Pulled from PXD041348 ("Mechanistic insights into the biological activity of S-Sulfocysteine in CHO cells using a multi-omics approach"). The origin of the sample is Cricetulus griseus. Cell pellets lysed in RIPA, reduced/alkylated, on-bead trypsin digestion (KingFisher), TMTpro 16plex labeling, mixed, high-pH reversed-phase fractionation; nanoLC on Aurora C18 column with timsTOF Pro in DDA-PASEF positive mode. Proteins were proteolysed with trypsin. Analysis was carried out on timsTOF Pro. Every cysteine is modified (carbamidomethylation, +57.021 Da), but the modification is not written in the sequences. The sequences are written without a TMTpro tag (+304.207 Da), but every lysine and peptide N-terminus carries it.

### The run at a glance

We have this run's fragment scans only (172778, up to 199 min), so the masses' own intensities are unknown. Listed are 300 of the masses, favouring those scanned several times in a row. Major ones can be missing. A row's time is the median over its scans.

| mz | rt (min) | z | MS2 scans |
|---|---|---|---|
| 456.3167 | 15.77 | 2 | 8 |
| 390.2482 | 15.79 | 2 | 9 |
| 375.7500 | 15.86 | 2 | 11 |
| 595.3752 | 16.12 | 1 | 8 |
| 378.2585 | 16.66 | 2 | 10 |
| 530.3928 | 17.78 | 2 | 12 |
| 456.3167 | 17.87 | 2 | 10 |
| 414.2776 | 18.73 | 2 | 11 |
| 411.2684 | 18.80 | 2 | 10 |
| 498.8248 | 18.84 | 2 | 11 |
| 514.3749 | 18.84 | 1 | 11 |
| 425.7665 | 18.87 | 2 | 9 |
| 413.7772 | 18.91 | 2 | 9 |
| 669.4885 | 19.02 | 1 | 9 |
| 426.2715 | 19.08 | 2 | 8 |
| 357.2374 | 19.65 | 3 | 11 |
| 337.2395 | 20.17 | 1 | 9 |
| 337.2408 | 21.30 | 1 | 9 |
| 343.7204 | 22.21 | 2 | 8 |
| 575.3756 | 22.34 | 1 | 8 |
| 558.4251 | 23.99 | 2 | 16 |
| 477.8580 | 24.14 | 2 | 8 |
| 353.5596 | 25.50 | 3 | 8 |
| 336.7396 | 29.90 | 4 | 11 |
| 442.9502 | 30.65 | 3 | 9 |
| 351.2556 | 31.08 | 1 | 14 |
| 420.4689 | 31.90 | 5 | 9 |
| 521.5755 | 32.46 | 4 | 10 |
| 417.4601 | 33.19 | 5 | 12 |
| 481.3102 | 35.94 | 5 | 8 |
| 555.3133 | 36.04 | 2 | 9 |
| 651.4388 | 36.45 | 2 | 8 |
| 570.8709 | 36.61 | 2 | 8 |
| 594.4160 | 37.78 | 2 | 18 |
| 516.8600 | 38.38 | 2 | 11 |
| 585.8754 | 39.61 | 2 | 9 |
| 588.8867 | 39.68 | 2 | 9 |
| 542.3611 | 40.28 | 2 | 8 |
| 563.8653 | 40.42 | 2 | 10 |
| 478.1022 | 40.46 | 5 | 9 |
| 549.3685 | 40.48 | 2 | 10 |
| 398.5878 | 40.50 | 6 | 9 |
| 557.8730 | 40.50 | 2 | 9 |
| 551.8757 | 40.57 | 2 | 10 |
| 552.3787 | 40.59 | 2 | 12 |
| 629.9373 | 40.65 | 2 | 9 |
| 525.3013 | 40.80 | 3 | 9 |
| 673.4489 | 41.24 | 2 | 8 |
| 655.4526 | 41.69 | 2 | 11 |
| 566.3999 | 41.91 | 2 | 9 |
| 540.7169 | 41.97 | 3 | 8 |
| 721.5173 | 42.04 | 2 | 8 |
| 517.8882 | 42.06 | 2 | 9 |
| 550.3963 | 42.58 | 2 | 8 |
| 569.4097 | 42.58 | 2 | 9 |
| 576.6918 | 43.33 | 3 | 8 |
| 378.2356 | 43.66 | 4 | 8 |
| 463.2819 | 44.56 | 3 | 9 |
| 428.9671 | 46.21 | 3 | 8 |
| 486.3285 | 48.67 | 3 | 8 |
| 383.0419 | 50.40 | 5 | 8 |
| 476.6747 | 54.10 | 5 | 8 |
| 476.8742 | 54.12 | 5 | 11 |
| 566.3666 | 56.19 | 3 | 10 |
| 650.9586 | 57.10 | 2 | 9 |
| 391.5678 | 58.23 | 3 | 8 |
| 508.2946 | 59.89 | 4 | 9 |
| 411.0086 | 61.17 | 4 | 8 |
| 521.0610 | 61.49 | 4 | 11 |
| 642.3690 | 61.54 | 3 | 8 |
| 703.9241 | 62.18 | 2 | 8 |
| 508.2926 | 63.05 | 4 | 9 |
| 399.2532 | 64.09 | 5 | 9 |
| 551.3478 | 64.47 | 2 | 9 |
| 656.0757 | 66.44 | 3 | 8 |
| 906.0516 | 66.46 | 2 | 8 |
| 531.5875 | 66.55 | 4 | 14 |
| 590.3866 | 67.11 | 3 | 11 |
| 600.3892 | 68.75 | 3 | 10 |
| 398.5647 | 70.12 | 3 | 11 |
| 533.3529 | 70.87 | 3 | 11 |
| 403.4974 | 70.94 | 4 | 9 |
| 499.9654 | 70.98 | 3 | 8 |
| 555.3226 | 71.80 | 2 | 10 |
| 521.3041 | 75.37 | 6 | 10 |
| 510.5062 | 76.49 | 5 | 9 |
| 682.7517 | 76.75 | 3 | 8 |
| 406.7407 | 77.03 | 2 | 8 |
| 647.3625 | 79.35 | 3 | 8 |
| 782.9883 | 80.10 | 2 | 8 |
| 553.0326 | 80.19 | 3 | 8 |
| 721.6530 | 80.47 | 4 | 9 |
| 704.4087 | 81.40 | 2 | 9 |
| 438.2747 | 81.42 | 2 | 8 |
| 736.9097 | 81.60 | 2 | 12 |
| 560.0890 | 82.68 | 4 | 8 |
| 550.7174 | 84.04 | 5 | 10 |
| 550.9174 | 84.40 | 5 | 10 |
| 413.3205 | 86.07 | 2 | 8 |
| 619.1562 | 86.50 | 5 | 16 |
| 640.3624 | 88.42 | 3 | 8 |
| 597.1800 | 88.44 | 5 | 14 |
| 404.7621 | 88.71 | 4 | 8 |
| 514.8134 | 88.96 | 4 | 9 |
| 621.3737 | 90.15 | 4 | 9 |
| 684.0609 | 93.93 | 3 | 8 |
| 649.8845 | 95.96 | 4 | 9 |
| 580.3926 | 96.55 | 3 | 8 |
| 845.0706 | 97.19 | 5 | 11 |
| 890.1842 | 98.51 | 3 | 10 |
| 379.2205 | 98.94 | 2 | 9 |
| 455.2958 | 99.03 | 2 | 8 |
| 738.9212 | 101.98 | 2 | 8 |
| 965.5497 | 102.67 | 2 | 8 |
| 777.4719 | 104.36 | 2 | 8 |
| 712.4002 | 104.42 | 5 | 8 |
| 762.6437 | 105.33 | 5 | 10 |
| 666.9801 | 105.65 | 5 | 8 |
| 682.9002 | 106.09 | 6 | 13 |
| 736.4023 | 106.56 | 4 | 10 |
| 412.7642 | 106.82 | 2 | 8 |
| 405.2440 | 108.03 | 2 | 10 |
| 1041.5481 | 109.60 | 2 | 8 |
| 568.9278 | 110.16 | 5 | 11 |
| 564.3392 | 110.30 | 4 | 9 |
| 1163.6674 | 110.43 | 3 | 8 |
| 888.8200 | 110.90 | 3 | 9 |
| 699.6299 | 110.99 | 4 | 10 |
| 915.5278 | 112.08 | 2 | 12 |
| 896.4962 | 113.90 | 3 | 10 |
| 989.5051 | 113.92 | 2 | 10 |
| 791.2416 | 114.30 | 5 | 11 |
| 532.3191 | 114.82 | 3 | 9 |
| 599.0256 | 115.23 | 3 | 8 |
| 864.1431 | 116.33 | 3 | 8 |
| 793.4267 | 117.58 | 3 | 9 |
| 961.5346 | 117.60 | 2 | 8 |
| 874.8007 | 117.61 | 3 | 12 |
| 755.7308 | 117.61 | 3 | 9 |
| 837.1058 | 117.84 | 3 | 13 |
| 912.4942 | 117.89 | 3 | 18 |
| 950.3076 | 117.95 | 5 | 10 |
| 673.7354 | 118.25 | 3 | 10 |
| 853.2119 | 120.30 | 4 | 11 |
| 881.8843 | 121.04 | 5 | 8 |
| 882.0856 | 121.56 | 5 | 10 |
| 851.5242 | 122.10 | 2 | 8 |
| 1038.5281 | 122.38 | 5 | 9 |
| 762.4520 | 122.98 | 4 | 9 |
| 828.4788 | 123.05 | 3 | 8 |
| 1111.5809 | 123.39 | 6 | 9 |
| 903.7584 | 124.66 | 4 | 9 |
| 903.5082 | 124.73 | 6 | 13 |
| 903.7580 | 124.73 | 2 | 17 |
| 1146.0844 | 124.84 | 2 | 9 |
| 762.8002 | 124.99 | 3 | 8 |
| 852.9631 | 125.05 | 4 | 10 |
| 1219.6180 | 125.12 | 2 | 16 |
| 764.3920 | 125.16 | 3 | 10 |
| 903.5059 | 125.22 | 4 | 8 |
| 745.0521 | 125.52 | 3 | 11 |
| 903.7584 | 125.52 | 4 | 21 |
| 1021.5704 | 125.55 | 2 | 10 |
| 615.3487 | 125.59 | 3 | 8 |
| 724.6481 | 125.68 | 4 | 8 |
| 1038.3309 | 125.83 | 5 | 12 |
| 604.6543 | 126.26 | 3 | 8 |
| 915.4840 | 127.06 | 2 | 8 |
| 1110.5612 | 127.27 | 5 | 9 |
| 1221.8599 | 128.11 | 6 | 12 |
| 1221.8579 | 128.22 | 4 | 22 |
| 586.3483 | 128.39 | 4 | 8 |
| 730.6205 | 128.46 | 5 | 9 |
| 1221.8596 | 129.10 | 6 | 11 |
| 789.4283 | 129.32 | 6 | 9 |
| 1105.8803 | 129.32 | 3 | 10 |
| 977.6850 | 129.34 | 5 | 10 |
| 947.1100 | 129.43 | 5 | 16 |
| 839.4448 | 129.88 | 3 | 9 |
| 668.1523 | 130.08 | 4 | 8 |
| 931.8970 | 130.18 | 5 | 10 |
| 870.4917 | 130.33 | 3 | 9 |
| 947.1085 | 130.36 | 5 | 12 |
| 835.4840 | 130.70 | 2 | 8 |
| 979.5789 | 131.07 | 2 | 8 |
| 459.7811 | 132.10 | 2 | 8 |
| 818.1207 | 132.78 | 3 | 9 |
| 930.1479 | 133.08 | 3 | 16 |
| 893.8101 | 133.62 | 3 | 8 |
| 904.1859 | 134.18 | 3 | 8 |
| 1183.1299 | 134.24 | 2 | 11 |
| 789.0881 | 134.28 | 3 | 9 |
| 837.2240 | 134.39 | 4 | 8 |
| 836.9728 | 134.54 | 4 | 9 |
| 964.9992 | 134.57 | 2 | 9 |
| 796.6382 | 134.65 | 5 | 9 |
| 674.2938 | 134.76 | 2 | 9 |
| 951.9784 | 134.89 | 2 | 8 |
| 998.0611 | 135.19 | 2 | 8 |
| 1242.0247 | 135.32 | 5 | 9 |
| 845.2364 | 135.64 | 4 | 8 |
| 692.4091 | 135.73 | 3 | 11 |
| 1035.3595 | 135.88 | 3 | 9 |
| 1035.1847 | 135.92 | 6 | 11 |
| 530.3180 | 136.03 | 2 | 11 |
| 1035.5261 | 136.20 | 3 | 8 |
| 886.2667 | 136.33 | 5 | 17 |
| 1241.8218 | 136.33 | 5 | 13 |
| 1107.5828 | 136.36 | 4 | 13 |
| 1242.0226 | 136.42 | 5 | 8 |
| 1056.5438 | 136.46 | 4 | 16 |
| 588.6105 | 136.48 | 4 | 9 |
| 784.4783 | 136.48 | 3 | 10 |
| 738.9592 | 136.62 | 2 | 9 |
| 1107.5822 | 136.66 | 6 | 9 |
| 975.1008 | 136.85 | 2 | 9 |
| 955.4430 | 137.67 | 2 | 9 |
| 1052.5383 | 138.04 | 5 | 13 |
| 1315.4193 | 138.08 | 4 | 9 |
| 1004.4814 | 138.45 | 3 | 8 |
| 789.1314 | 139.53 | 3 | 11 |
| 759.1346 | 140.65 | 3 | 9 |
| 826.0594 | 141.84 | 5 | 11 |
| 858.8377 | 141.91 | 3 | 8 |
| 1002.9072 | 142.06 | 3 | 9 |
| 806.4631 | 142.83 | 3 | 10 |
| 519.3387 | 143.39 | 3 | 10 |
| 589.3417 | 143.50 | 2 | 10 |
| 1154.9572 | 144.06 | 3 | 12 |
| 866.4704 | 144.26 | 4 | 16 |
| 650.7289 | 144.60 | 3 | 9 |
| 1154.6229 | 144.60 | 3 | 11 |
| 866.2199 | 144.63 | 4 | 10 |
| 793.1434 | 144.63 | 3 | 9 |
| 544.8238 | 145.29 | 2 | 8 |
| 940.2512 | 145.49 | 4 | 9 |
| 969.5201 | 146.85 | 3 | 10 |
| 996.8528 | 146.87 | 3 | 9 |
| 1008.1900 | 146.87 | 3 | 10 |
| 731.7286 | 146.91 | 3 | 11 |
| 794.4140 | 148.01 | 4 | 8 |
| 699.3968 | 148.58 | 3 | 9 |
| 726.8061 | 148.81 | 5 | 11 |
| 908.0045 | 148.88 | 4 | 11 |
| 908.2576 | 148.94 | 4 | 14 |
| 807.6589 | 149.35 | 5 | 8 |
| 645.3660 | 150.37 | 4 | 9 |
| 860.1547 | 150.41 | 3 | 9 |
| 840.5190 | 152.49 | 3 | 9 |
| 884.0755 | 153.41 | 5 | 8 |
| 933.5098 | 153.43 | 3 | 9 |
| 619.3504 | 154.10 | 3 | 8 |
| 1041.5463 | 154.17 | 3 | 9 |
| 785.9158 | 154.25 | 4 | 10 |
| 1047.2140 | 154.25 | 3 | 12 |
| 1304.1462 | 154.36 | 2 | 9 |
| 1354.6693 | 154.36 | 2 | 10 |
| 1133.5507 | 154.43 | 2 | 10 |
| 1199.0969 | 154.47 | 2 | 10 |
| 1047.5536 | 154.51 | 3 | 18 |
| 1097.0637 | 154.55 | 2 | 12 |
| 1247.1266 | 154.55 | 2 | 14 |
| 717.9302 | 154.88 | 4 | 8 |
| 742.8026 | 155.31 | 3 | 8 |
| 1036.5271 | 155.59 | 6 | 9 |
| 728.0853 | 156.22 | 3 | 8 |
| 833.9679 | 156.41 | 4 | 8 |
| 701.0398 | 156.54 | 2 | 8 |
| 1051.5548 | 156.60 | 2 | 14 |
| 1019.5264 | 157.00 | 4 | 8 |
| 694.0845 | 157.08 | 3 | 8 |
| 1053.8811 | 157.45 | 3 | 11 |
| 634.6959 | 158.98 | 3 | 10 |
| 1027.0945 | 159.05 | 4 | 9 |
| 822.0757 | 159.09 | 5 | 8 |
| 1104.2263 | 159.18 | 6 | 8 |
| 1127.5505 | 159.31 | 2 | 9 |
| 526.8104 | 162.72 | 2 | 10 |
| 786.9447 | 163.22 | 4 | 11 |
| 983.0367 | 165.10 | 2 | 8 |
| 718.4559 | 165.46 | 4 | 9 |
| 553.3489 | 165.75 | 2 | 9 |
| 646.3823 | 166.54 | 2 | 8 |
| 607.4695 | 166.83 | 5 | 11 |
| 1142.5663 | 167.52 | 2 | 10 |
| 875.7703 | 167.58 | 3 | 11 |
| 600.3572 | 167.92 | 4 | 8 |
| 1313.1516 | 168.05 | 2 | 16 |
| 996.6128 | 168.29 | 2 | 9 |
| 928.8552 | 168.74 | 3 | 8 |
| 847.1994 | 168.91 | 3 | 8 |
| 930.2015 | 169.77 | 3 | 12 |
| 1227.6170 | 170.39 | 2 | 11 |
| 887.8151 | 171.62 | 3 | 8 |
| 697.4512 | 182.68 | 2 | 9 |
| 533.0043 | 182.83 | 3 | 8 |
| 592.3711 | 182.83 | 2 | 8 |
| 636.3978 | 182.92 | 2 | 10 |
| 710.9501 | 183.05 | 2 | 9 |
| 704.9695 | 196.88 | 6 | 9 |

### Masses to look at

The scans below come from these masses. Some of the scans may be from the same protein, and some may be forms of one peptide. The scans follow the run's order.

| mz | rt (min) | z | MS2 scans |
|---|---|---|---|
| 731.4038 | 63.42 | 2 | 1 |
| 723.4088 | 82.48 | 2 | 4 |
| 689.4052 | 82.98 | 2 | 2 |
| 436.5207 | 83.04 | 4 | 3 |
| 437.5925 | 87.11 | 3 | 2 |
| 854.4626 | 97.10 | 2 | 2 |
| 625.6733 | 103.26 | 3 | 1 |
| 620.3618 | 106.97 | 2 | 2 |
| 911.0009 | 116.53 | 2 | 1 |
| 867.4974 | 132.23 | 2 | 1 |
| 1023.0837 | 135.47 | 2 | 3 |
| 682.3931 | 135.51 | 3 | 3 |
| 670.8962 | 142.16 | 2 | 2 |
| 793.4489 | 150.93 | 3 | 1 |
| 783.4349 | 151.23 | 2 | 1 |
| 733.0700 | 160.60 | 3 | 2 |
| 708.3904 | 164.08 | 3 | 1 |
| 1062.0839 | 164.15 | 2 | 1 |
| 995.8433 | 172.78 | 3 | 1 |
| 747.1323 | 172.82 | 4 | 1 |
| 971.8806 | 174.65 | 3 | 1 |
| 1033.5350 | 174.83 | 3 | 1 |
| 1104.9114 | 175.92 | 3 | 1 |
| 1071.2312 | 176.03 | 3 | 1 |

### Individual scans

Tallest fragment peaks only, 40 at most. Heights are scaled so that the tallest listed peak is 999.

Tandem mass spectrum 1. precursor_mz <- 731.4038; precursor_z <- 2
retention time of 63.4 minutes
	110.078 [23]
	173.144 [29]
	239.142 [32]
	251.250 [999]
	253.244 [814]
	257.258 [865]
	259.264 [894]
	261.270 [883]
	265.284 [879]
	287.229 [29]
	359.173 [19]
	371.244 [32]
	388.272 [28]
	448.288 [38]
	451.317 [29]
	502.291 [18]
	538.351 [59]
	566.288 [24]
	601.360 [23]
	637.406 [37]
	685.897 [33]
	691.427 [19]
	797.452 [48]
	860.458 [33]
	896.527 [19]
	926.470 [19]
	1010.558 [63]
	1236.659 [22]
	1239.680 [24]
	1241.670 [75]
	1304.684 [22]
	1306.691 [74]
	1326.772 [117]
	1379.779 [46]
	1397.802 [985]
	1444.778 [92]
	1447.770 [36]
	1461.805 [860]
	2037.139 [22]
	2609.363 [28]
ID: M[Oxidation]NVCVSK (prob. 0.90)
Protein: Heterogeneous nuclear ribonucleoprotein L (Hnrnpl, A0A8C2L885)
Fragment assignments: [(451.317, "y1+"), (502.291, "b2-CH4SO+"), (538.351, "y2+"), (566.288, "b2+"), (601.360, "b3-CH4SO+"), (797.452, "y4+"), (860.458, "b5-CH4SO+"), (896.527, "y5+"), (1010.558, "y6+"), (1461.805, "precursor+")]

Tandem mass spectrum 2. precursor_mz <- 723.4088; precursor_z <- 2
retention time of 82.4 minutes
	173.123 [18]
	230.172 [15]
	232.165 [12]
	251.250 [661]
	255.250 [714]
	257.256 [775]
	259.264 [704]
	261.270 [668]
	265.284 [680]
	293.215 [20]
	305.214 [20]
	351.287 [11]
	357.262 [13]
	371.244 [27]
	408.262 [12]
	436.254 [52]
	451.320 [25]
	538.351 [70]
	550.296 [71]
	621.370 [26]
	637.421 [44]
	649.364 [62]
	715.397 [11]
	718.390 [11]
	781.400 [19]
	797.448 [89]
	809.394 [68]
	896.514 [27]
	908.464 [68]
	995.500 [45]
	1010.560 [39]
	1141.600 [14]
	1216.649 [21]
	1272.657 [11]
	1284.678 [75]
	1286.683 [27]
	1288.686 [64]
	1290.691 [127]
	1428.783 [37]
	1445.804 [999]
Against scan 1, this peptide measures about 15.99 Da lighter. The peaks in common include scan 1's y1+, y2+, y4+, y5+ and y6+. Shifted by that mass: that scan's b2+ to 550.296.
ID: MNVCVSK (prob. 0.90)
Protein: Heterogeneous nuclear ribonucleoprotein L (Hnrnpl, A0A8C2L885)
Fragment assignments: [(305.214, "intact tag"), (408.262, "a1+"), (436.254, "b1+"), (451.320, "y1+"), (538.351, "y2+"), (550.296, "b2+"), (621.370, "a3+"), (637.421, "y3+"), (649.364, "b3+"), (781.400, "a4+"), (797.448, "y4+"), (809.394, "b4+"), (896.514, "y5+"), (908.464, "b5+"), (995.500, "b6+"), (1010.560, "y6+"), (1445.804, "precursor+")]

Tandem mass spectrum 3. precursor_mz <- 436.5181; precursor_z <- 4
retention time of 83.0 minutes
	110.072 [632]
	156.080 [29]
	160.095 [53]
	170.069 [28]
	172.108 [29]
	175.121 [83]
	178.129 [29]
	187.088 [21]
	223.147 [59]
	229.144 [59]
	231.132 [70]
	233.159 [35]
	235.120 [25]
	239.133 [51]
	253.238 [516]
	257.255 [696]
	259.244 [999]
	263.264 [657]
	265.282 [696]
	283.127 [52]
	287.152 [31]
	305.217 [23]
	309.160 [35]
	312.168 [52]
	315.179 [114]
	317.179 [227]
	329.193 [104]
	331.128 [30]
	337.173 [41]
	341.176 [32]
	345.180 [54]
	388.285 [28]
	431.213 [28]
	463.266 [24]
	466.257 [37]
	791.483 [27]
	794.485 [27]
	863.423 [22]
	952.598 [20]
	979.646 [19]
ID: KGWALLHPGR (prob. 0.90)
Protein: procollagen-lysine 5-dioxygenase (A0A8C2MCH2)
Fragment assignments: [(110.072, "H immonium"), (175.121, "y1+"), (305.217, "intact tag"), (312.168, "y3-NH3+"), (317.179, "y8+++"), (329.193, "y3+"), (466.257, "y4+")]

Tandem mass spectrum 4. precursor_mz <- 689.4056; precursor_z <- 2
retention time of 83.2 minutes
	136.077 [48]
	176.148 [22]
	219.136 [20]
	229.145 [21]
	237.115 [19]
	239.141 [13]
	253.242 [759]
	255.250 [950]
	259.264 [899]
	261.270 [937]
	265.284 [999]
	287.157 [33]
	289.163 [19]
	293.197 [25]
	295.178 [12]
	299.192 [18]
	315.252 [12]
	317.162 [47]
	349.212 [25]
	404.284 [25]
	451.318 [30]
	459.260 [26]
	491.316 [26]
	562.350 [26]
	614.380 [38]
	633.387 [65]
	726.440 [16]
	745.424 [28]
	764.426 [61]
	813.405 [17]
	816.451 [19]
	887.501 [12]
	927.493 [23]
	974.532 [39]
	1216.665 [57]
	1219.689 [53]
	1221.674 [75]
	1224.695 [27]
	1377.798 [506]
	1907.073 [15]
ID: VSAAMYK (prob. 0.90)
Protein: LOW QUALITY PROTEIN: cytoplasmic FMR1-interacting protein 1 (Cyfip1, A0A9J7JFF9)
Fragment assignments: [(136.077, "Y immonium"), (404.284, "b1+"), (451.318, "y1+"), (491.316, "b2+"), (562.350, "b3+"), (614.380, "y2+"), (633.387, "b4+"), (745.424, "y3+"), (764.426, "b5+"), (816.451, "y4+"), (887.501, "y5+"), (927.493, "b6+"), (974.532, "y6+"), (1377.798, "precursor+")]

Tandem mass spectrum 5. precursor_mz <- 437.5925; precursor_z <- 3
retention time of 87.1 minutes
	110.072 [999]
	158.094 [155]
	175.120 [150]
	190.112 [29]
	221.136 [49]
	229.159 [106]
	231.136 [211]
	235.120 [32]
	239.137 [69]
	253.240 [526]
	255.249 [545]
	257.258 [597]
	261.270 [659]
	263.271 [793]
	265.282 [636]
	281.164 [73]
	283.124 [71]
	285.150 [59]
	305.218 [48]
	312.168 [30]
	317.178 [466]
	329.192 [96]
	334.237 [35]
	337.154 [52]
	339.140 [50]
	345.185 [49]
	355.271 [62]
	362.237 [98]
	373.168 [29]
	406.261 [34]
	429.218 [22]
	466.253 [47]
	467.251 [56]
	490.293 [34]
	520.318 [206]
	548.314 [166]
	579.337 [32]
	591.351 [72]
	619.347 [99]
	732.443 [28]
Relative to scan 3, this peptide measures about 432.29 Da lighter. The peaks in common include scan 3's y1+, y3+ and y4+.
ID: GWALLHPGR (prob. 0.99)
Protein: procollagen-lysine 5-dioxygenase (A0A8C2MCH2)
Fragment assignments: [(110.072, "H immonium"), (158.094, "y1-NH3+"), (175.120, "y1+"), (312.168, "y3-NH3+"), (329.192, "y3+"), (334.237, "a1+"), (362.237, "b1+"), (466.253, "y4+"), (520.318, "a2+"), (548.314, "b2+"), (579.337, "y5+"), (591.351, "a3+"), (619.347, "b3+"), (732.443, "b4+")]

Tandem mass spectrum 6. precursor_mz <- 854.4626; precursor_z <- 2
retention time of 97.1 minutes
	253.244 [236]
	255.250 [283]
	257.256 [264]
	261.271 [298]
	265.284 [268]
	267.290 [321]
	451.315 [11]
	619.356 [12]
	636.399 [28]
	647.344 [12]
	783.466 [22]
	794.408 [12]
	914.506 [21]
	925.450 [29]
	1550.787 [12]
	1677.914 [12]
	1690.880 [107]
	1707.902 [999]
ID: NNNFMFGQK (prob. 0.90)
Protein: Heterogeneous nuclear ribonucleoprotein L (Hnrnpl, A0A8C2L885)
Fragment assignments: [(451.315, "y1+"), (636.399, "y3+"), (647.344, "b3+"), (783.466, "y4+"), (794.408, "b4+"), (914.506, "y5+"), (925.450, "b5+"), (1707.902, "precursor+")]

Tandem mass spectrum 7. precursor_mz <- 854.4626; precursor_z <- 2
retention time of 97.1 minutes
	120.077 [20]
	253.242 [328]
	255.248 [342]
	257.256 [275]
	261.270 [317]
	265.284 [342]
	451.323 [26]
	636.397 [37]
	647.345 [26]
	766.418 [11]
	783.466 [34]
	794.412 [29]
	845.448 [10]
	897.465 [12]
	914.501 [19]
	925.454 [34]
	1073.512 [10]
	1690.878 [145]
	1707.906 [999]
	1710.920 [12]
Same precursor as scan 6 and at about the same time. The peaks in common include scan 6's b3+, b4+, b5+, y1+, y3+, y4+ and y5+.
ID: NNNFMFGQK (prob. 0.90)
Protein: Heterogeneous nuclear ribonucleoprotein L (Hnrnpl, A0A8C2L885)
Fragment assignments: [(451.323, "y1+"), (636.397, "y3+"), (647.345, "b3+"), (766.418, "a4+"), (783.466, "y4+"), (794.412, "b4+"), (845.448, "precursor-H2O++"), (897.465, "y5-NH3+"), (914.501, "y5+"), (925.454, "b5+"), (1707.906, "precursor+")]

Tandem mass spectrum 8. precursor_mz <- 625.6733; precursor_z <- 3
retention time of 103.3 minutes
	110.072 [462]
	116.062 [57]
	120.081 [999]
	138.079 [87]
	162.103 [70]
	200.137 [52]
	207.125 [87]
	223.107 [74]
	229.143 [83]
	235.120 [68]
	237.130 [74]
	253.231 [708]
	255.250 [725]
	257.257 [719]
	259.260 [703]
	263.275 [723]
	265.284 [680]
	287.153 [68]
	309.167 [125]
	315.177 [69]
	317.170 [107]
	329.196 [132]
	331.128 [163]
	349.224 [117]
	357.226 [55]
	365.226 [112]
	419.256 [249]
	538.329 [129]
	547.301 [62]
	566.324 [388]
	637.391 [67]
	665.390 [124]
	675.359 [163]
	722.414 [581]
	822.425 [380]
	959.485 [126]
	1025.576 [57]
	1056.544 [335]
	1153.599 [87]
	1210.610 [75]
ID: NFVGPPHFQVICR (prob. 0.99)
Protein: LOW QUALITY PROTEIN: cytoplasmic FMR1-interacting protein 1 (Cyfip1, A0A9J7JFF9)
Fragment assignments: [(110.072, "H immonium"), (120.081, "F immonium"), (207.125, "internal PH-CO"), (235.120, "internal PH"), (419.256, "b1+"), (538.329, "a2+"), (547.301, "y4+"), (566.324, "b2+"), (637.391, "a3+"), (665.390, "b3+"), (675.359, "y5+"), (722.414, "b4+"), (822.425, "y6+"), (959.485, "y7+"), (1056.544, "y8+"), (1153.599, "y9+"), (1210.610, "y10+")]

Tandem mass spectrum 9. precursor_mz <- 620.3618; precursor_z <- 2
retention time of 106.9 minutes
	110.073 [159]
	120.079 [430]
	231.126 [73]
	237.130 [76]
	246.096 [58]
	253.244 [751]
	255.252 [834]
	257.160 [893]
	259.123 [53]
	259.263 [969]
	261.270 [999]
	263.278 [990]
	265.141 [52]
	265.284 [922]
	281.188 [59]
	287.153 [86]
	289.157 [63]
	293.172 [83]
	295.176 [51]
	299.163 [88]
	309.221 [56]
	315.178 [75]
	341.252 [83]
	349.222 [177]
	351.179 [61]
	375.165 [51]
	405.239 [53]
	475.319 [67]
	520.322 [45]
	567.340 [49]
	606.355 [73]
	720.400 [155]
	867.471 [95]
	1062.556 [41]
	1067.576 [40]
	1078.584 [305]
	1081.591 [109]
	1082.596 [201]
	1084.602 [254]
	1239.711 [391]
ID: AVMNFVVR (prob. 0.99)
Protein: procollagen-lysine 5-dioxygenase (A0A8C2MCH2)
Fragment assignments: [(120.079, "F immonium"), (257.160, "y2-NH3+"), (475.319, "b2+"), (520.322, "y4+"), (606.355, "b3+"), (720.400, "b4+"), (867.471, "b5+"), (1239.711, "precursor+")]

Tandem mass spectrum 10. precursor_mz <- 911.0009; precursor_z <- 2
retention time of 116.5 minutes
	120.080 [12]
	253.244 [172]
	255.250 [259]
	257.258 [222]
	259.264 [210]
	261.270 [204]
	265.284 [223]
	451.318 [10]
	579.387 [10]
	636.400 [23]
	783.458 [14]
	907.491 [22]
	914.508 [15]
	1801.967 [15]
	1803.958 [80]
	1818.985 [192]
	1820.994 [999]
Against scan 6, this peptide measures about 113.08 Da heavier. Shared peaks include scan 6's y1+, y3+, y4+ and y5+. Shifted by that mass: scan 6's b4+ to 907.491 (b5+ here).
ID: LNNNFMFGQK (prob. 0.90)
Protein: Heterogeneous nuclear ribonucleoprotein L (Hnrnpl, A0A8C2L885)
Fragment assignments: [(120.080, "F immonium"), (451.318, "y1+"), (579.387, "y2+"), (636.400, "y3+"), (783.458, "y4+"), (907.491, "b5+"), (914.508, "y5+"), (1820.994, "precursor+")]

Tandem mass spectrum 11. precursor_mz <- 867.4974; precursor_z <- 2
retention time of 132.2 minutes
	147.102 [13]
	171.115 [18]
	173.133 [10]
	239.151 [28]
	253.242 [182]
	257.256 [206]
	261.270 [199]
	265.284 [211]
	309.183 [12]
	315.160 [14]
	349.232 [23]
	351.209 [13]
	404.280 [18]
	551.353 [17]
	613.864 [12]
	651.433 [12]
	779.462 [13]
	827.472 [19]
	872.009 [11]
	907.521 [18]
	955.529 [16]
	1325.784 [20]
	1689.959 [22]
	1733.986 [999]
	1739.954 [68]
ID: VFVEQPTPFLPR (prob. 0.85)
Protein: procollagen-lysine 5-dioxygenase (A0A8C2MCH2)
Fragment assignments: [(404.280, "b1+"), (551.353, "b2+"), (779.462, "b4+"), (827.472, "y7+"), (907.521, "b5+"), (955.529, "y8+"), (1733.986, "precursor+")]

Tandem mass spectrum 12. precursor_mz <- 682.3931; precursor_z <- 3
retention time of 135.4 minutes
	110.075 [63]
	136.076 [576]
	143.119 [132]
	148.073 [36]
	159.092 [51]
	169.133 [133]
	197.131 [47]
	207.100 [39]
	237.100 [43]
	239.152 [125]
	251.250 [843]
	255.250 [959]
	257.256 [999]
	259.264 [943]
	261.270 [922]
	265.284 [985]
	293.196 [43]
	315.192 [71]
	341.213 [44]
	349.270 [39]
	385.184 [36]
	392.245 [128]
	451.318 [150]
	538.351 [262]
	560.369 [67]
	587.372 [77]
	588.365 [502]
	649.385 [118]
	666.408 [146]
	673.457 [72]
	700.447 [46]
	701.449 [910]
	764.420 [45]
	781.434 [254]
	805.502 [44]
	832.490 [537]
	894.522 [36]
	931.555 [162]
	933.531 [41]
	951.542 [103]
ID: SPVLMVYGLDQSK (prob. 0.99)
Protein: Heterogeneous nuclear ribonucleoprotein L (Hnrnpl, A0A8C2L885)
Fragment assignments: [(136.076, "Y immonium"), (392.245, "b1+"), (451.318, "y1+"), (538.351, "y2+"), (560.369, "a3+"), (588.365, "b3+"), (649.385, "y3-NH3+"), (666.408, "y3+"), (673.457, "a4+"), (701.449, "b4+"), (781.434, "y4+"), (832.490, "b5+"), (894.522, "y5+"), (931.555, "b6+"), (933.531, "y6-H2O+"), (951.542, "y6+")]

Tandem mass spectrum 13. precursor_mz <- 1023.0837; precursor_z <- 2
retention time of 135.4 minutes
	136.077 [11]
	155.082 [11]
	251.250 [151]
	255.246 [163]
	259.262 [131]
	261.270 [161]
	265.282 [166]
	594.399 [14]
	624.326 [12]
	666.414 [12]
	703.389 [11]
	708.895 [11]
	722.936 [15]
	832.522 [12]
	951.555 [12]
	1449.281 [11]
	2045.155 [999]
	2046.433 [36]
ID: SPVLMVYGLDQSK (prob. 0.60)
Protein: Heterogeneous nuclear ribonucleoprotein L (Hnrnpl, A0A8C2L885), if the peptide is right
Fragment assignments: [(136.077, "Y immonium"), (666.414, "y3+"), (951.555, "y6+"), (2045.155, "precursor+")]

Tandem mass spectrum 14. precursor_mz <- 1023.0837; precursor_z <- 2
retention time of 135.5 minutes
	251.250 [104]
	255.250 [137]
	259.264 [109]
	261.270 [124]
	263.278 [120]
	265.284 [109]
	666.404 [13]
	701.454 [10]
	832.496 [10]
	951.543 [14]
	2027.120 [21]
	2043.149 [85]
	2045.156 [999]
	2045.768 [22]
Same neutral mass as scan 12, in a different charge state and at about the same time. Recurring here: that scan's b4+, b5+, y3+ and y6+.
ID: SPVLMVYGLDQSK (prob. 0.90)
Protein: Heterogeneous nuclear ribonucleoprotein L (Hnrnpl, A0A8C2L885)
Fragment assignments: [(666.404, "y3+"), (701.454, "b4+"), (832.496, "b5+"), (951.543, "y6+"), (2045.156, "precursor+")]

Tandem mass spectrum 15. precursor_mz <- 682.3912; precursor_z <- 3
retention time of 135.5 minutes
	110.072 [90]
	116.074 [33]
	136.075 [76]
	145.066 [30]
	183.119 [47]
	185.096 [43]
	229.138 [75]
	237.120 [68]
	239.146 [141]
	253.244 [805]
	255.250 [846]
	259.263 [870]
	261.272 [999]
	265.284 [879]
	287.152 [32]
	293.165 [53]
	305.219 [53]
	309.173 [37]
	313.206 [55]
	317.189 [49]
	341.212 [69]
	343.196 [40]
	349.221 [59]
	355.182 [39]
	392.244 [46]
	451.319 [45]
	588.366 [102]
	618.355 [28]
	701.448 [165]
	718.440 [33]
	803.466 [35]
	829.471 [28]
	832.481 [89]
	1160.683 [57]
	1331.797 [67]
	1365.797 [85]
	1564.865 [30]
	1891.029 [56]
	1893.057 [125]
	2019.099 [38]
Same precursor as scan 12 and at about the same time. Recurring here: scan 12's b1+, b3+, b4+, b5+ and y1+.
ID: SPVLMVYGLDQSK (prob. 0.60)
Protein: Heterogeneous nuclear ribonucleoprotein L (Hnrnpl, A0A8C2L885), if the peptide is right
Fragment assignments: [(136.075, "Y immonium"), (392.244, "b1+"), (451.319, "y1+"), (588.366, "b3+"), (701.448, "b4+"), (832.481, "b5+")]

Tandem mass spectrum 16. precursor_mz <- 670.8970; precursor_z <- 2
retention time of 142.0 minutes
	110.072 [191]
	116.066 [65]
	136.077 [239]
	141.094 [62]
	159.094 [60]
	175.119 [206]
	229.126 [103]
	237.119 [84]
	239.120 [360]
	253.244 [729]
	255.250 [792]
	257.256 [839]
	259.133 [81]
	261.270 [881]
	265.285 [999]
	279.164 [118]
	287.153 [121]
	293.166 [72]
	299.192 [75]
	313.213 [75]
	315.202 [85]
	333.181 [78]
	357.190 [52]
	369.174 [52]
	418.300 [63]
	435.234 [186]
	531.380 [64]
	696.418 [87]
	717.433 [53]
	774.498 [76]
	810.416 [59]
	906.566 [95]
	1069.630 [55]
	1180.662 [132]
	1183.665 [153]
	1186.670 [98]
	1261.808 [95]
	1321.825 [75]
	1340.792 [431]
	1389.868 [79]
ID: LLFLDYPR (prob. 0.90)
Protein: procollagen-lysine 5-dioxygenase (A0A8C2MCH2)
Fragment assignments: [(136.077, "Y immonium"), (175.119, "y1+"), (418.300, "b1+"), (435.234, "y3+"), (531.380, "b2+"), (810.416, "y6+"), (906.566, "b5+"), (1069.630, "b6+"), (1340.792, "precursor+")]

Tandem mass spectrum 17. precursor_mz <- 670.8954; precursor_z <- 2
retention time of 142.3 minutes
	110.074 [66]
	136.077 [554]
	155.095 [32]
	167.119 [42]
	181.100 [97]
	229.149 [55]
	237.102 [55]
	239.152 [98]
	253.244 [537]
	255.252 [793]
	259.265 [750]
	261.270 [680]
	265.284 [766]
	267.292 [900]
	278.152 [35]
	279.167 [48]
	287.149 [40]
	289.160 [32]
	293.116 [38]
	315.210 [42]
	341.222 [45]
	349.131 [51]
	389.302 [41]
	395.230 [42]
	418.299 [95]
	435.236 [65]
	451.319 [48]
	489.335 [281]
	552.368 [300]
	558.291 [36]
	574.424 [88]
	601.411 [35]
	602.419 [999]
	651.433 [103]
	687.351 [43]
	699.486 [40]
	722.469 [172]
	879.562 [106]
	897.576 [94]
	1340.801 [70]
ID: LLFLDYPR (prob. 0.90)
Protein: procollagen-lysine 5-dioxygenase (A0A8C2MCH2)
Fragment assignments: [(136.077, "Y immonium"), (418.299, "b1+"), (435.236, "y3+")]

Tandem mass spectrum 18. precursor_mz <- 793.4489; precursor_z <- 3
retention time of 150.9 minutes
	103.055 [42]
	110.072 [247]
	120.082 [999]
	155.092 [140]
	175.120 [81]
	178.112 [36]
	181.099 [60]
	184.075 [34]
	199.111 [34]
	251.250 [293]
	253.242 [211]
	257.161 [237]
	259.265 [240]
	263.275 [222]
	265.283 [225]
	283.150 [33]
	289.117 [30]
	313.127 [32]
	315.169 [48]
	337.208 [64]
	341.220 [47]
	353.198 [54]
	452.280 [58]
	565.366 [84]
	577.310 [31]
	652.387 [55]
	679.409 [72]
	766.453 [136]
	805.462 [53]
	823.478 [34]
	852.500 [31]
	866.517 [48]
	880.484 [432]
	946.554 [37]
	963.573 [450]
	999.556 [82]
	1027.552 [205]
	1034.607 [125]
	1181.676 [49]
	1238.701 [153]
ID: FLNSGGFIGFAPTIHQIVR (prob. 0.99)
Protein: procollagen-lysine 5-dioxygenase (A0A8C2MCH2)
Fragment assignments: [(110.072, "H immonium"), (120.082, "F immonium"), (175.120, "y1+"), (257.161, "y2-NH3+"), (341.220, "internal QIV"), (452.280, "b1+"), (565.366, "b2+"), (577.310, "internal PTIHQ"), (652.387, "y5+"), (679.409, "b3+"), (866.517, "y7+"), (880.484, "b6+"), (946.554, "y8-NH3+"), (963.573, "y8+"), (999.556, "a7+"), (1027.552, "b7+"), (1034.607, "y9+"), (1181.676, "y10+"), (1238.701, "y11+")]

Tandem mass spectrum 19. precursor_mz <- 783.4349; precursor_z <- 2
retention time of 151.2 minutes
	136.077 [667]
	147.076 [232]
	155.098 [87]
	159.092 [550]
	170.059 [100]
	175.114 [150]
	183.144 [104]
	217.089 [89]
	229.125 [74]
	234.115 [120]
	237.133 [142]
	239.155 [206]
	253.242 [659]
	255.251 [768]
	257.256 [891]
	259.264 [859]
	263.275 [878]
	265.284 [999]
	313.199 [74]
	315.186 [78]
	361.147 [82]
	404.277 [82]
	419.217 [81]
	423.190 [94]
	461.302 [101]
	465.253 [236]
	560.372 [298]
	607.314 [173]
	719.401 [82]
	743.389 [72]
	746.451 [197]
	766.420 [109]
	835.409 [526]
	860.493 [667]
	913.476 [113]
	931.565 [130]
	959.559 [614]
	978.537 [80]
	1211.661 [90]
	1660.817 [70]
ID: VGVWNVPYISQ (prob. 0.99)
Protein: procollagen-lysine 5-dioxygenase (A0A8C2MCH2)
Fragment assignments: [(136.077, "Y immonium"), (147.076, "y1+"), (159.092, "W immonium"), (404.277, "b1+"), (461.302, "b2+"), (560.372, "b3+"), (607.314, "y5+"), (746.451, "b4+"), (860.493, "b5+"), (931.565, "a6+"), (959.559, "b6+")]

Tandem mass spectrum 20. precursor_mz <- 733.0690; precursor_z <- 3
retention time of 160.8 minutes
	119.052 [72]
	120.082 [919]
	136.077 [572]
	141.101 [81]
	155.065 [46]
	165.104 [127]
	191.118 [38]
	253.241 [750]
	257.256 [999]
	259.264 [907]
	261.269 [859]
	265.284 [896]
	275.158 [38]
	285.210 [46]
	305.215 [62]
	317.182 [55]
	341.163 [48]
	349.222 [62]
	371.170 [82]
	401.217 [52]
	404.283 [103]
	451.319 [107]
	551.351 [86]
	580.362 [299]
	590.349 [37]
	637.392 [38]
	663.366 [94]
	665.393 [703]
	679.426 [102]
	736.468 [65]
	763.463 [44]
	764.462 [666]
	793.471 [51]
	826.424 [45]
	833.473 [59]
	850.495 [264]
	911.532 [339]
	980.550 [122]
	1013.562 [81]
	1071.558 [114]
ID: VFNVFCLYGNVEK (prob. 0.99)
Protein: Heterogeneous nuclear ribonucleoprotein L (Hnrnpl, A0A8C2L885)
Fragment assignments: [(120.082, "F immonium"), (136.077, "Y immonium"), (305.215, "intact tag"), (404.283, "b1+"), (451.319, "y1+"), (551.351, "b2+"), (580.362, "y2+"), (665.393, "b3+"), (679.426, "y3+"), (736.468, "a4+"), (764.462, "b4+"), (793.471, "y4+"), (833.473, "y5-NH3+"), (850.495, "y5+"), (911.532, "b5+"), (1013.562, "y6+"), (1071.558, "b6+")]

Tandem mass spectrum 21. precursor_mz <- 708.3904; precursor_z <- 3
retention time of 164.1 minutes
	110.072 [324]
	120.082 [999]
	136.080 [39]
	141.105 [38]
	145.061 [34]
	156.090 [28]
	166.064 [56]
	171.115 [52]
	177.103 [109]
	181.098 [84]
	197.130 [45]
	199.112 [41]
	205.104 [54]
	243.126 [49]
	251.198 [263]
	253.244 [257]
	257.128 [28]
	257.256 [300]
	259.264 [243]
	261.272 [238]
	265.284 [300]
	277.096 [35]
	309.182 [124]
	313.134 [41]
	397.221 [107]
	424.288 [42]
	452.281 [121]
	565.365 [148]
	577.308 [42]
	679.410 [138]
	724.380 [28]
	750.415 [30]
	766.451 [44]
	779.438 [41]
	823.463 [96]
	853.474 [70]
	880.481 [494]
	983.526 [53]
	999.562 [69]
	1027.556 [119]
Against scan 18, this peptide measures about 255.18 Da lighter. Shared peaks include that scan's b1+, b2+, b3+, b6+ and b7+. Shifted by that mass: that scan's y5+ to 397.221 (y3+ here), y9+ to 779.438 (y7+ here), y11+ to 983.526 (y9+ here).
ID: FLNSGGFIGFAPTIHQI (prob. 0.99)
Protein: procollagen-lysine 5-dioxygenase (A0A8C2MCH2)
Fragment assignments: [(110.072, "H immonium"), (120.082, "F immonium"), (145.061, "internal SG"), (199.112, "y3++"), (397.221, "y3+"), (424.288, "a1+"), (452.281, "b1+"), (565.365, "b2+"), (577.308, "internal PTIHQ"), (679.410, "b3+"), (766.451, "b4+"), (779.438, "y7+"), (823.463, "b5+"), (880.481, "b6+"), (983.526, "y9+"), (1027.556, "b7+")]

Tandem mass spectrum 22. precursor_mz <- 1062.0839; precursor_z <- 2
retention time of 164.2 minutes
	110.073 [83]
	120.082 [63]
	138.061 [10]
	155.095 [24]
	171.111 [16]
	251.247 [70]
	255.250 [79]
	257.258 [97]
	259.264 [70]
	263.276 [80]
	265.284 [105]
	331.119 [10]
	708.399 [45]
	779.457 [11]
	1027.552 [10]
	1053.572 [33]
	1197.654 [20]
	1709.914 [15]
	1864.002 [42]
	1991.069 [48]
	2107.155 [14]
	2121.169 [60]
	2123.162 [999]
ID: FLNSGGFIGFAPTIHQI (prob. 0.90)
Protein: procollagen-lysine 5-dioxygenase (A0A8C2MCH2)
Fragment assignments: [(110.073, "H immonium"), (120.082, "F immonium"), (708.399, "y6+"), (1027.552, "b7+"), (1053.572, "precursor-NH3++"), (1197.654, "b9+"), (1709.914, "b14-NH3+"), (1864.002, "b15+"), (2123.162, "precursor+")]

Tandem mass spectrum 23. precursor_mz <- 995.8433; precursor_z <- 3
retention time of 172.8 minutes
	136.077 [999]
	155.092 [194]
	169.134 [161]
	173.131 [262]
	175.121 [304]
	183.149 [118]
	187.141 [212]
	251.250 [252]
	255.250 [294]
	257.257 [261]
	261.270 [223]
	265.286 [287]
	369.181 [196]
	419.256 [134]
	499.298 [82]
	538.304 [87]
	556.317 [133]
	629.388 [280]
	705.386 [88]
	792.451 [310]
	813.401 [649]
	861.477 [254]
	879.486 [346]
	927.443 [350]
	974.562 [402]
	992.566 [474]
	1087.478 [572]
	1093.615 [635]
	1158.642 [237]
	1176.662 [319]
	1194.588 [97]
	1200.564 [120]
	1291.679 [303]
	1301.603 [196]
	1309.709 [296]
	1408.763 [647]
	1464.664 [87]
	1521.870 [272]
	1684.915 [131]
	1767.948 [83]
ID: NPIYSITTDVLYTICNPCGPVQR (prob. 0.99)
Protein: Heterogeneous nuclear ribonucleoprotein L (Hnrnpl, A0A8C2L885)
Fragment assignments: [(136.077, "Y immonium"), (175.121, "y1+"), (419.256, "b1+"), (499.298, "y4+"), (556.317, "y5+"), (629.388, "b3+"), (792.451, "b4+"), (813.401, "y7+"), (861.477, "b5-H2O+"), (879.486, "b5+"), (927.443, "y8+"), (974.562, "b6-H2O+"), (992.566, "b6+"), (1087.478, "y9+"), (1093.615, "b7+"), (1176.662, "b8-H2O+"), (1200.564, "y10+"), (1291.679, "b9-H2O+"), (1301.603, "y11+"), (1309.709, "b9+"), (1408.763, "b10+"), (1464.664, "y12+"), (1684.915, "b12+"), (1767.948, "b13-H2O+")]

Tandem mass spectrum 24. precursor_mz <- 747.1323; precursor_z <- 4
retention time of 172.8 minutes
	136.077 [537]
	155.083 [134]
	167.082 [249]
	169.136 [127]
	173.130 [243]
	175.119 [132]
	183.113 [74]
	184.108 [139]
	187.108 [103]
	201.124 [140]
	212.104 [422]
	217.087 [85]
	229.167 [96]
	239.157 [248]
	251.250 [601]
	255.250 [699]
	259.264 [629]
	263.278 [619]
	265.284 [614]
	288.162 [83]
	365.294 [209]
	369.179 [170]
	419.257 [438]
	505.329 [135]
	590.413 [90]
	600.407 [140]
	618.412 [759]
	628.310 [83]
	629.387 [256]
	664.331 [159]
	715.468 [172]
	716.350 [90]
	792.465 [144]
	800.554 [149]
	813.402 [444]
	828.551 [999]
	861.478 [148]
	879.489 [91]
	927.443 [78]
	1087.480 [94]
Same neutral mass as scan 23, in a different charge state and at about the same time. Shared peaks include scan 23's b1+, b5+, y1+, y7+, y8+ and y9+.
ID: NPIYSITTDVLYTICNPCGPVQR (prob. 0.90)
Protein: Heterogeneous nuclear ribonucleoprotein L (Hnrnpl, A0A8C2L885)
Fragment assignments: [(136.077, "Y immonium"), (175.119, "y1+"), (419.257, "b1+"), (716.350, "y6+"), (813.402, "y7+"), (861.478, "b5-H2O+"), (879.489, "b5+"), (927.443, "y8+"), (1087.480, "y9+")]

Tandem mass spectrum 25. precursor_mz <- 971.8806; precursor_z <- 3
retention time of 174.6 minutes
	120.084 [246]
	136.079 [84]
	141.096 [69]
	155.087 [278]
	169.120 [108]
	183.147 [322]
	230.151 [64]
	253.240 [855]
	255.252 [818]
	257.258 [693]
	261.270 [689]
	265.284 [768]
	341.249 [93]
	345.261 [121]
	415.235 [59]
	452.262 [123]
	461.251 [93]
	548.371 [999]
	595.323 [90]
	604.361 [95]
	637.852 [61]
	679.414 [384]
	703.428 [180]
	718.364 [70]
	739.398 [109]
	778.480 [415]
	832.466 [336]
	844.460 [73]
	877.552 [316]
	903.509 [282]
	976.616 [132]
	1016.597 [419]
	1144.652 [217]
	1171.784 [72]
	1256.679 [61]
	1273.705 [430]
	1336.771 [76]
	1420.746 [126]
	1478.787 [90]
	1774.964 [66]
ID: ADLVEALQEFGPISYVVVMPK (prob. 0.99)
Protein: Heterogeneous nuclear ribonucleoprotein L (Hnrnpl, A0A8C2L885)
Fragment assignments: [(415.235, "internal FGPI"), (548.371, "y2+"), (604.361, "b3+"), (679.414, "y3+"), (703.428, "b4+"), (778.480, "y4+"), (832.466, "b5+"), (877.552, "y5+"), (903.509, "b6+"), (976.616, "y6+"), (1016.597, "b7+"), (1144.652, "b8+"), (1256.679, "b9-NH3+"), (1273.705, "b9+"), (1420.746, "b10+"), (1774.964, "b14+")]

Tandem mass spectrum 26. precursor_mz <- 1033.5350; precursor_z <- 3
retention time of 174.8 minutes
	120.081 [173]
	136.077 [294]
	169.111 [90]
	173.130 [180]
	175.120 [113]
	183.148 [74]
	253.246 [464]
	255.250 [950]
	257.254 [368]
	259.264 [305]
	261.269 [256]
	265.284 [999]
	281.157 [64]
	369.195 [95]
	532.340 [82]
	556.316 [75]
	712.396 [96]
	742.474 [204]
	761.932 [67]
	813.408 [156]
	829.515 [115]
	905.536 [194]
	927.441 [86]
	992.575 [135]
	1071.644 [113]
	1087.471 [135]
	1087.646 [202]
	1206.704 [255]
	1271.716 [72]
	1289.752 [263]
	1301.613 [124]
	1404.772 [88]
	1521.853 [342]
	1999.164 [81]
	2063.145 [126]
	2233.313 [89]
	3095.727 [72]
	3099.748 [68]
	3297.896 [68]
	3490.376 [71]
Compared with scan 23, the neutral mass is about 113.08 Da heavier. Recurring here: that scan's y1+, y5+, y7+, y8+, y9+ and y11+. Shifted by that mass: scan 23's b1+ to 532.340 (b2+ here), b3+ to 742.474 (b4+ here), b4+ to 905.536 (b5+ here), b5+ to 992.575 (b6+ here), b7+ to 1206.704 (b8+ here).
ID: LNPIYSITTDVLYTICNPCGPVQR (prob. 0.99)
Protein: Heterogeneous nuclear ribonucleoprotein L (Hnrnpl, A0A8C2L885)
Fragment assignments: [(136.077, "Y immonium"), (175.120, "y1+"), (532.340, "b2+"), (556.316, "y5+"), (742.474, "b4+"), (813.408, "y7+"), (905.536, "b5+"), (927.441, "y8+"), (992.575, "b6+"), (1087.471, "y9+"), (1087.646, "b7-H2O+"), (1206.704, "b8+"), (1289.752, "b9-H2O+"), (1301.613, "y11+"), (1404.772, "b10-H2O+"), (1521.853, "b11+")]

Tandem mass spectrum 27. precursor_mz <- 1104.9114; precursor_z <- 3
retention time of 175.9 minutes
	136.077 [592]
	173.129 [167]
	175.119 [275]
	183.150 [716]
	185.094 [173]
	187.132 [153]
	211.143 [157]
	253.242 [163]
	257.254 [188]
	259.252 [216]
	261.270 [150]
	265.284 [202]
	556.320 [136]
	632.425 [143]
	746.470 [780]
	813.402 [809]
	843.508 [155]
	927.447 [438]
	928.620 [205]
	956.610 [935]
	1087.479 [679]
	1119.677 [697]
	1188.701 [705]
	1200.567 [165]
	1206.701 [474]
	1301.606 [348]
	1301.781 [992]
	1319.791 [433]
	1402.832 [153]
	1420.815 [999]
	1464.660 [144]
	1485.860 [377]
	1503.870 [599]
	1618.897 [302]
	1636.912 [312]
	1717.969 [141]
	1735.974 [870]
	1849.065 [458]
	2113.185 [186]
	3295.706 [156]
Against scan 26, the neutral mass is about 214.13 Da heavier. Recurring here: scan 26's y1+, y5+, y7+, y8+, y9+ and y11+. Moved by the same mass: scan 26's b2+ to 746.470 (b4+ here), b4+ to 956.610 (b6+ here), b5+ to 1119.677 (b7+ here), b6+ to 1206.701 (b8+ here), b11+ to 1735.974 (b13+ here).
ID: TILNPIYSITTDVLYTICNPCGPVQR (prob. 0.99)
Protein: Heterogeneous nuclear ribonucleoprotein L (Hnrnpl, A0A8C2L885)
Fragment assignments: [(136.077, "Y immonium"), (175.119, "y1+"), (183.150, "internal PI-CO"), (211.143, "internal PI"), (556.320, "y5+"), (632.425, "b3+"), (746.470, "b4+"), (813.402, "y7+"), (927.447, "y8+"), (928.620, "a6+"), (956.610, "b6+"), (1087.479, "y9+"), (1119.677, "b7+"), (1188.701, "b8-H2O+"), (1200.567, "y10+"), (1206.701, "b8+"), (1301.606, "y11+"), (1301.781, "b9-H2O+"), (1319.791, "b9+"), (1402.832, "b10-H2O+"), (1464.660, "y12+"), (1503.870, "b11-H2O+"), (1618.897, "b12-H2O+"), (1636.912, "b12+"), (1717.969, "b13-H2O+"), (1735.974, "b13+"), (1849.065, "b14+"), (2113.185, "b16+")]

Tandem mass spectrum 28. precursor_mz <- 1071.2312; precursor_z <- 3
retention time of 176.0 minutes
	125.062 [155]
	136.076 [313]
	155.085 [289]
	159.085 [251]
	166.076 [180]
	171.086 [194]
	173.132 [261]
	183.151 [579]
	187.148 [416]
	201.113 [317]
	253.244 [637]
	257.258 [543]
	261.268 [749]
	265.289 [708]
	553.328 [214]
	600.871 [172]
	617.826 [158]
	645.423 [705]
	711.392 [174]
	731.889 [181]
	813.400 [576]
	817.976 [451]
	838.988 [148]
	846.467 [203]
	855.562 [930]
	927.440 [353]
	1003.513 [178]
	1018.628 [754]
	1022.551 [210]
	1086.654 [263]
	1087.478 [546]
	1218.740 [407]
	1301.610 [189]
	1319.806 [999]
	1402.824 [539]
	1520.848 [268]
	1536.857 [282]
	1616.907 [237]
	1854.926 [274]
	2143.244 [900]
Compared with scan 27, the neutral mass is about 101.04 Da lighter. Recurring here: scan 27's y7+, y8+, y9+ and y11+. Shifted by that mass: that scan's b4+ to 645.423 (b3+ here), b6+ to 855.562 (b5+ here), b7+ to 1018.628 (b6+ here), b9+ to 1218.740 (b8+ here).
ID: ILNPIYSITTDVLYTICNPCGPVQR (prob. 0.90)
Protein: Heterogeneous nuclear ribonucleoprotein L (Hnrnpl, A0A8C2L885)
Fragment assignments: [(136.076, "Y immonium"), (645.423, "b3+"), (813.400, "y7+"), (855.562, "b5+"), (927.440, "y8+"), (1018.628, "b6+"), (1087.478, "y9+"), (1218.740, "b8+"), (1301.610, "y11+"), (1319.806, "b9+"), (1402.824, "b10-H2O+"), (1616.907, "b12-H2O+")]

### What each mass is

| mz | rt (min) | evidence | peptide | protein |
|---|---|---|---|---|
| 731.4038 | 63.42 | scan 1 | M[Oxidation]NVCVSK | Hnrnpl |
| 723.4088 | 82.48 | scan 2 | MNVCVSK | Hnrnpl |
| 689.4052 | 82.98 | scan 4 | VSAAMYK | Cyfip1 |
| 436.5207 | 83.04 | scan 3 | KGWALLHPGR | procollagen-lysine 5-dioxygenase (A0A8C2MCH2) |
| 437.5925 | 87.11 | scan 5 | GWALLHPGR | procollagen-lysine 5-dioxygenase (A0A8C2MCH2) |
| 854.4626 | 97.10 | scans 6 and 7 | NNNFMFGQK | Hnrnpl |
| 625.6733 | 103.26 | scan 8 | NFVGPPHFQVICR | Cyfip1 |
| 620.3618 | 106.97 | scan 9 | AVMNFVVR | procollagen-lysine 5-dioxygenase (A0A8C2MCH2) |
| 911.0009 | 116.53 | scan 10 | LNNNFMFGQK | Hnrnpl |
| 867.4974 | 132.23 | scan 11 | VFVEQPTPFLPR | procollagen-lysine 5-dioxygenase (A0A8C2MCH2) |
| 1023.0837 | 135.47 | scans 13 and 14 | SPVLMVYGLDQSK | Hnrnpl |
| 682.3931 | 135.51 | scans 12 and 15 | SPVLMVYGLDQSK | Hnrnpl |
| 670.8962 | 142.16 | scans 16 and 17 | LLFLDYPR | procollagen-lysine 5-dioxygenase (A0A8C2MCH2) |
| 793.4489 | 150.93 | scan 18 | FLNSGGFIGFAPTIHQIVR | procollagen-lysine 5-dioxygenase (A0A8C2MCH2) |
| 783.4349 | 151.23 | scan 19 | VGVWNVPYISQ | procollagen-lysine 5-dioxygenase (A0A8C2MCH2) |
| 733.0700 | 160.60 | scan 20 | VFNVFCLYGNVEK | Hnrnpl |
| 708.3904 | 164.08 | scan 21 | FLNSGGFIGFAPTIHQI | procollagen-lysine 5-dioxygenase (A0A8C2MCH2) |
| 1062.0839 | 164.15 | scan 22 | FLNSGGFIGFAPTIHQI | procollagen-lysine 5-dioxygenase (A0A8C2MCH2) |
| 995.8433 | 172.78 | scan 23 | NPIYSITTDVLYTICNPCGPVQR | Hnrnpl |
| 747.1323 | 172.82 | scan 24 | NPIYSITTDVLYTICNPCGPVQR | Hnrnpl |
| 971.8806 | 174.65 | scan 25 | ADLVEALQEFGPISYVVVMPK | Hnrnpl |
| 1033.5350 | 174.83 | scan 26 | LNPIYSITTDVLYTICNPCGPVQR | Hnrnpl |
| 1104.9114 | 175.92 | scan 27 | TILNPIYSITTDVLYTICNPCGPVQR | Hnrnpl |
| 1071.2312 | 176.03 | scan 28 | ILNPIYSITTDVLYTICNPCGPVQR | Hnrnpl |

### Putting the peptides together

- Scans 1, 2, 6, 7, 10, 12, 14, 20, 23, 24, 25, 26, 27 and 28: 10 peptides of Heterogeneous nuclear ribonucleoprotein L (Hnrnpl, A0A8C2L885). These scans cover residues 114-134, 196-221, 417-429, 435-447 and 475-491 of its 625 residues. Scans 13 and 15 may belong here too.
- Scans 3, 5, 9, 11, 16, 17, 18, 19, 21 and 22: 8 peptides of procollagen-lysine 5-dioxygenase (A0A8C2MCH2). These scans cover residues 167-185, 306-317, 322-329, 428-438, 623-630 and 680-689 of its 713 residues.
- Scans 4 and 8: 2 peptides of LOW QUALITY PROTEIN: cytoplasmic FMR1-interacting protein 1 (Cyfip1, A0A9J7JFF9). These scans cover residues 909-915 and 1044-1056 of its 1390 residues.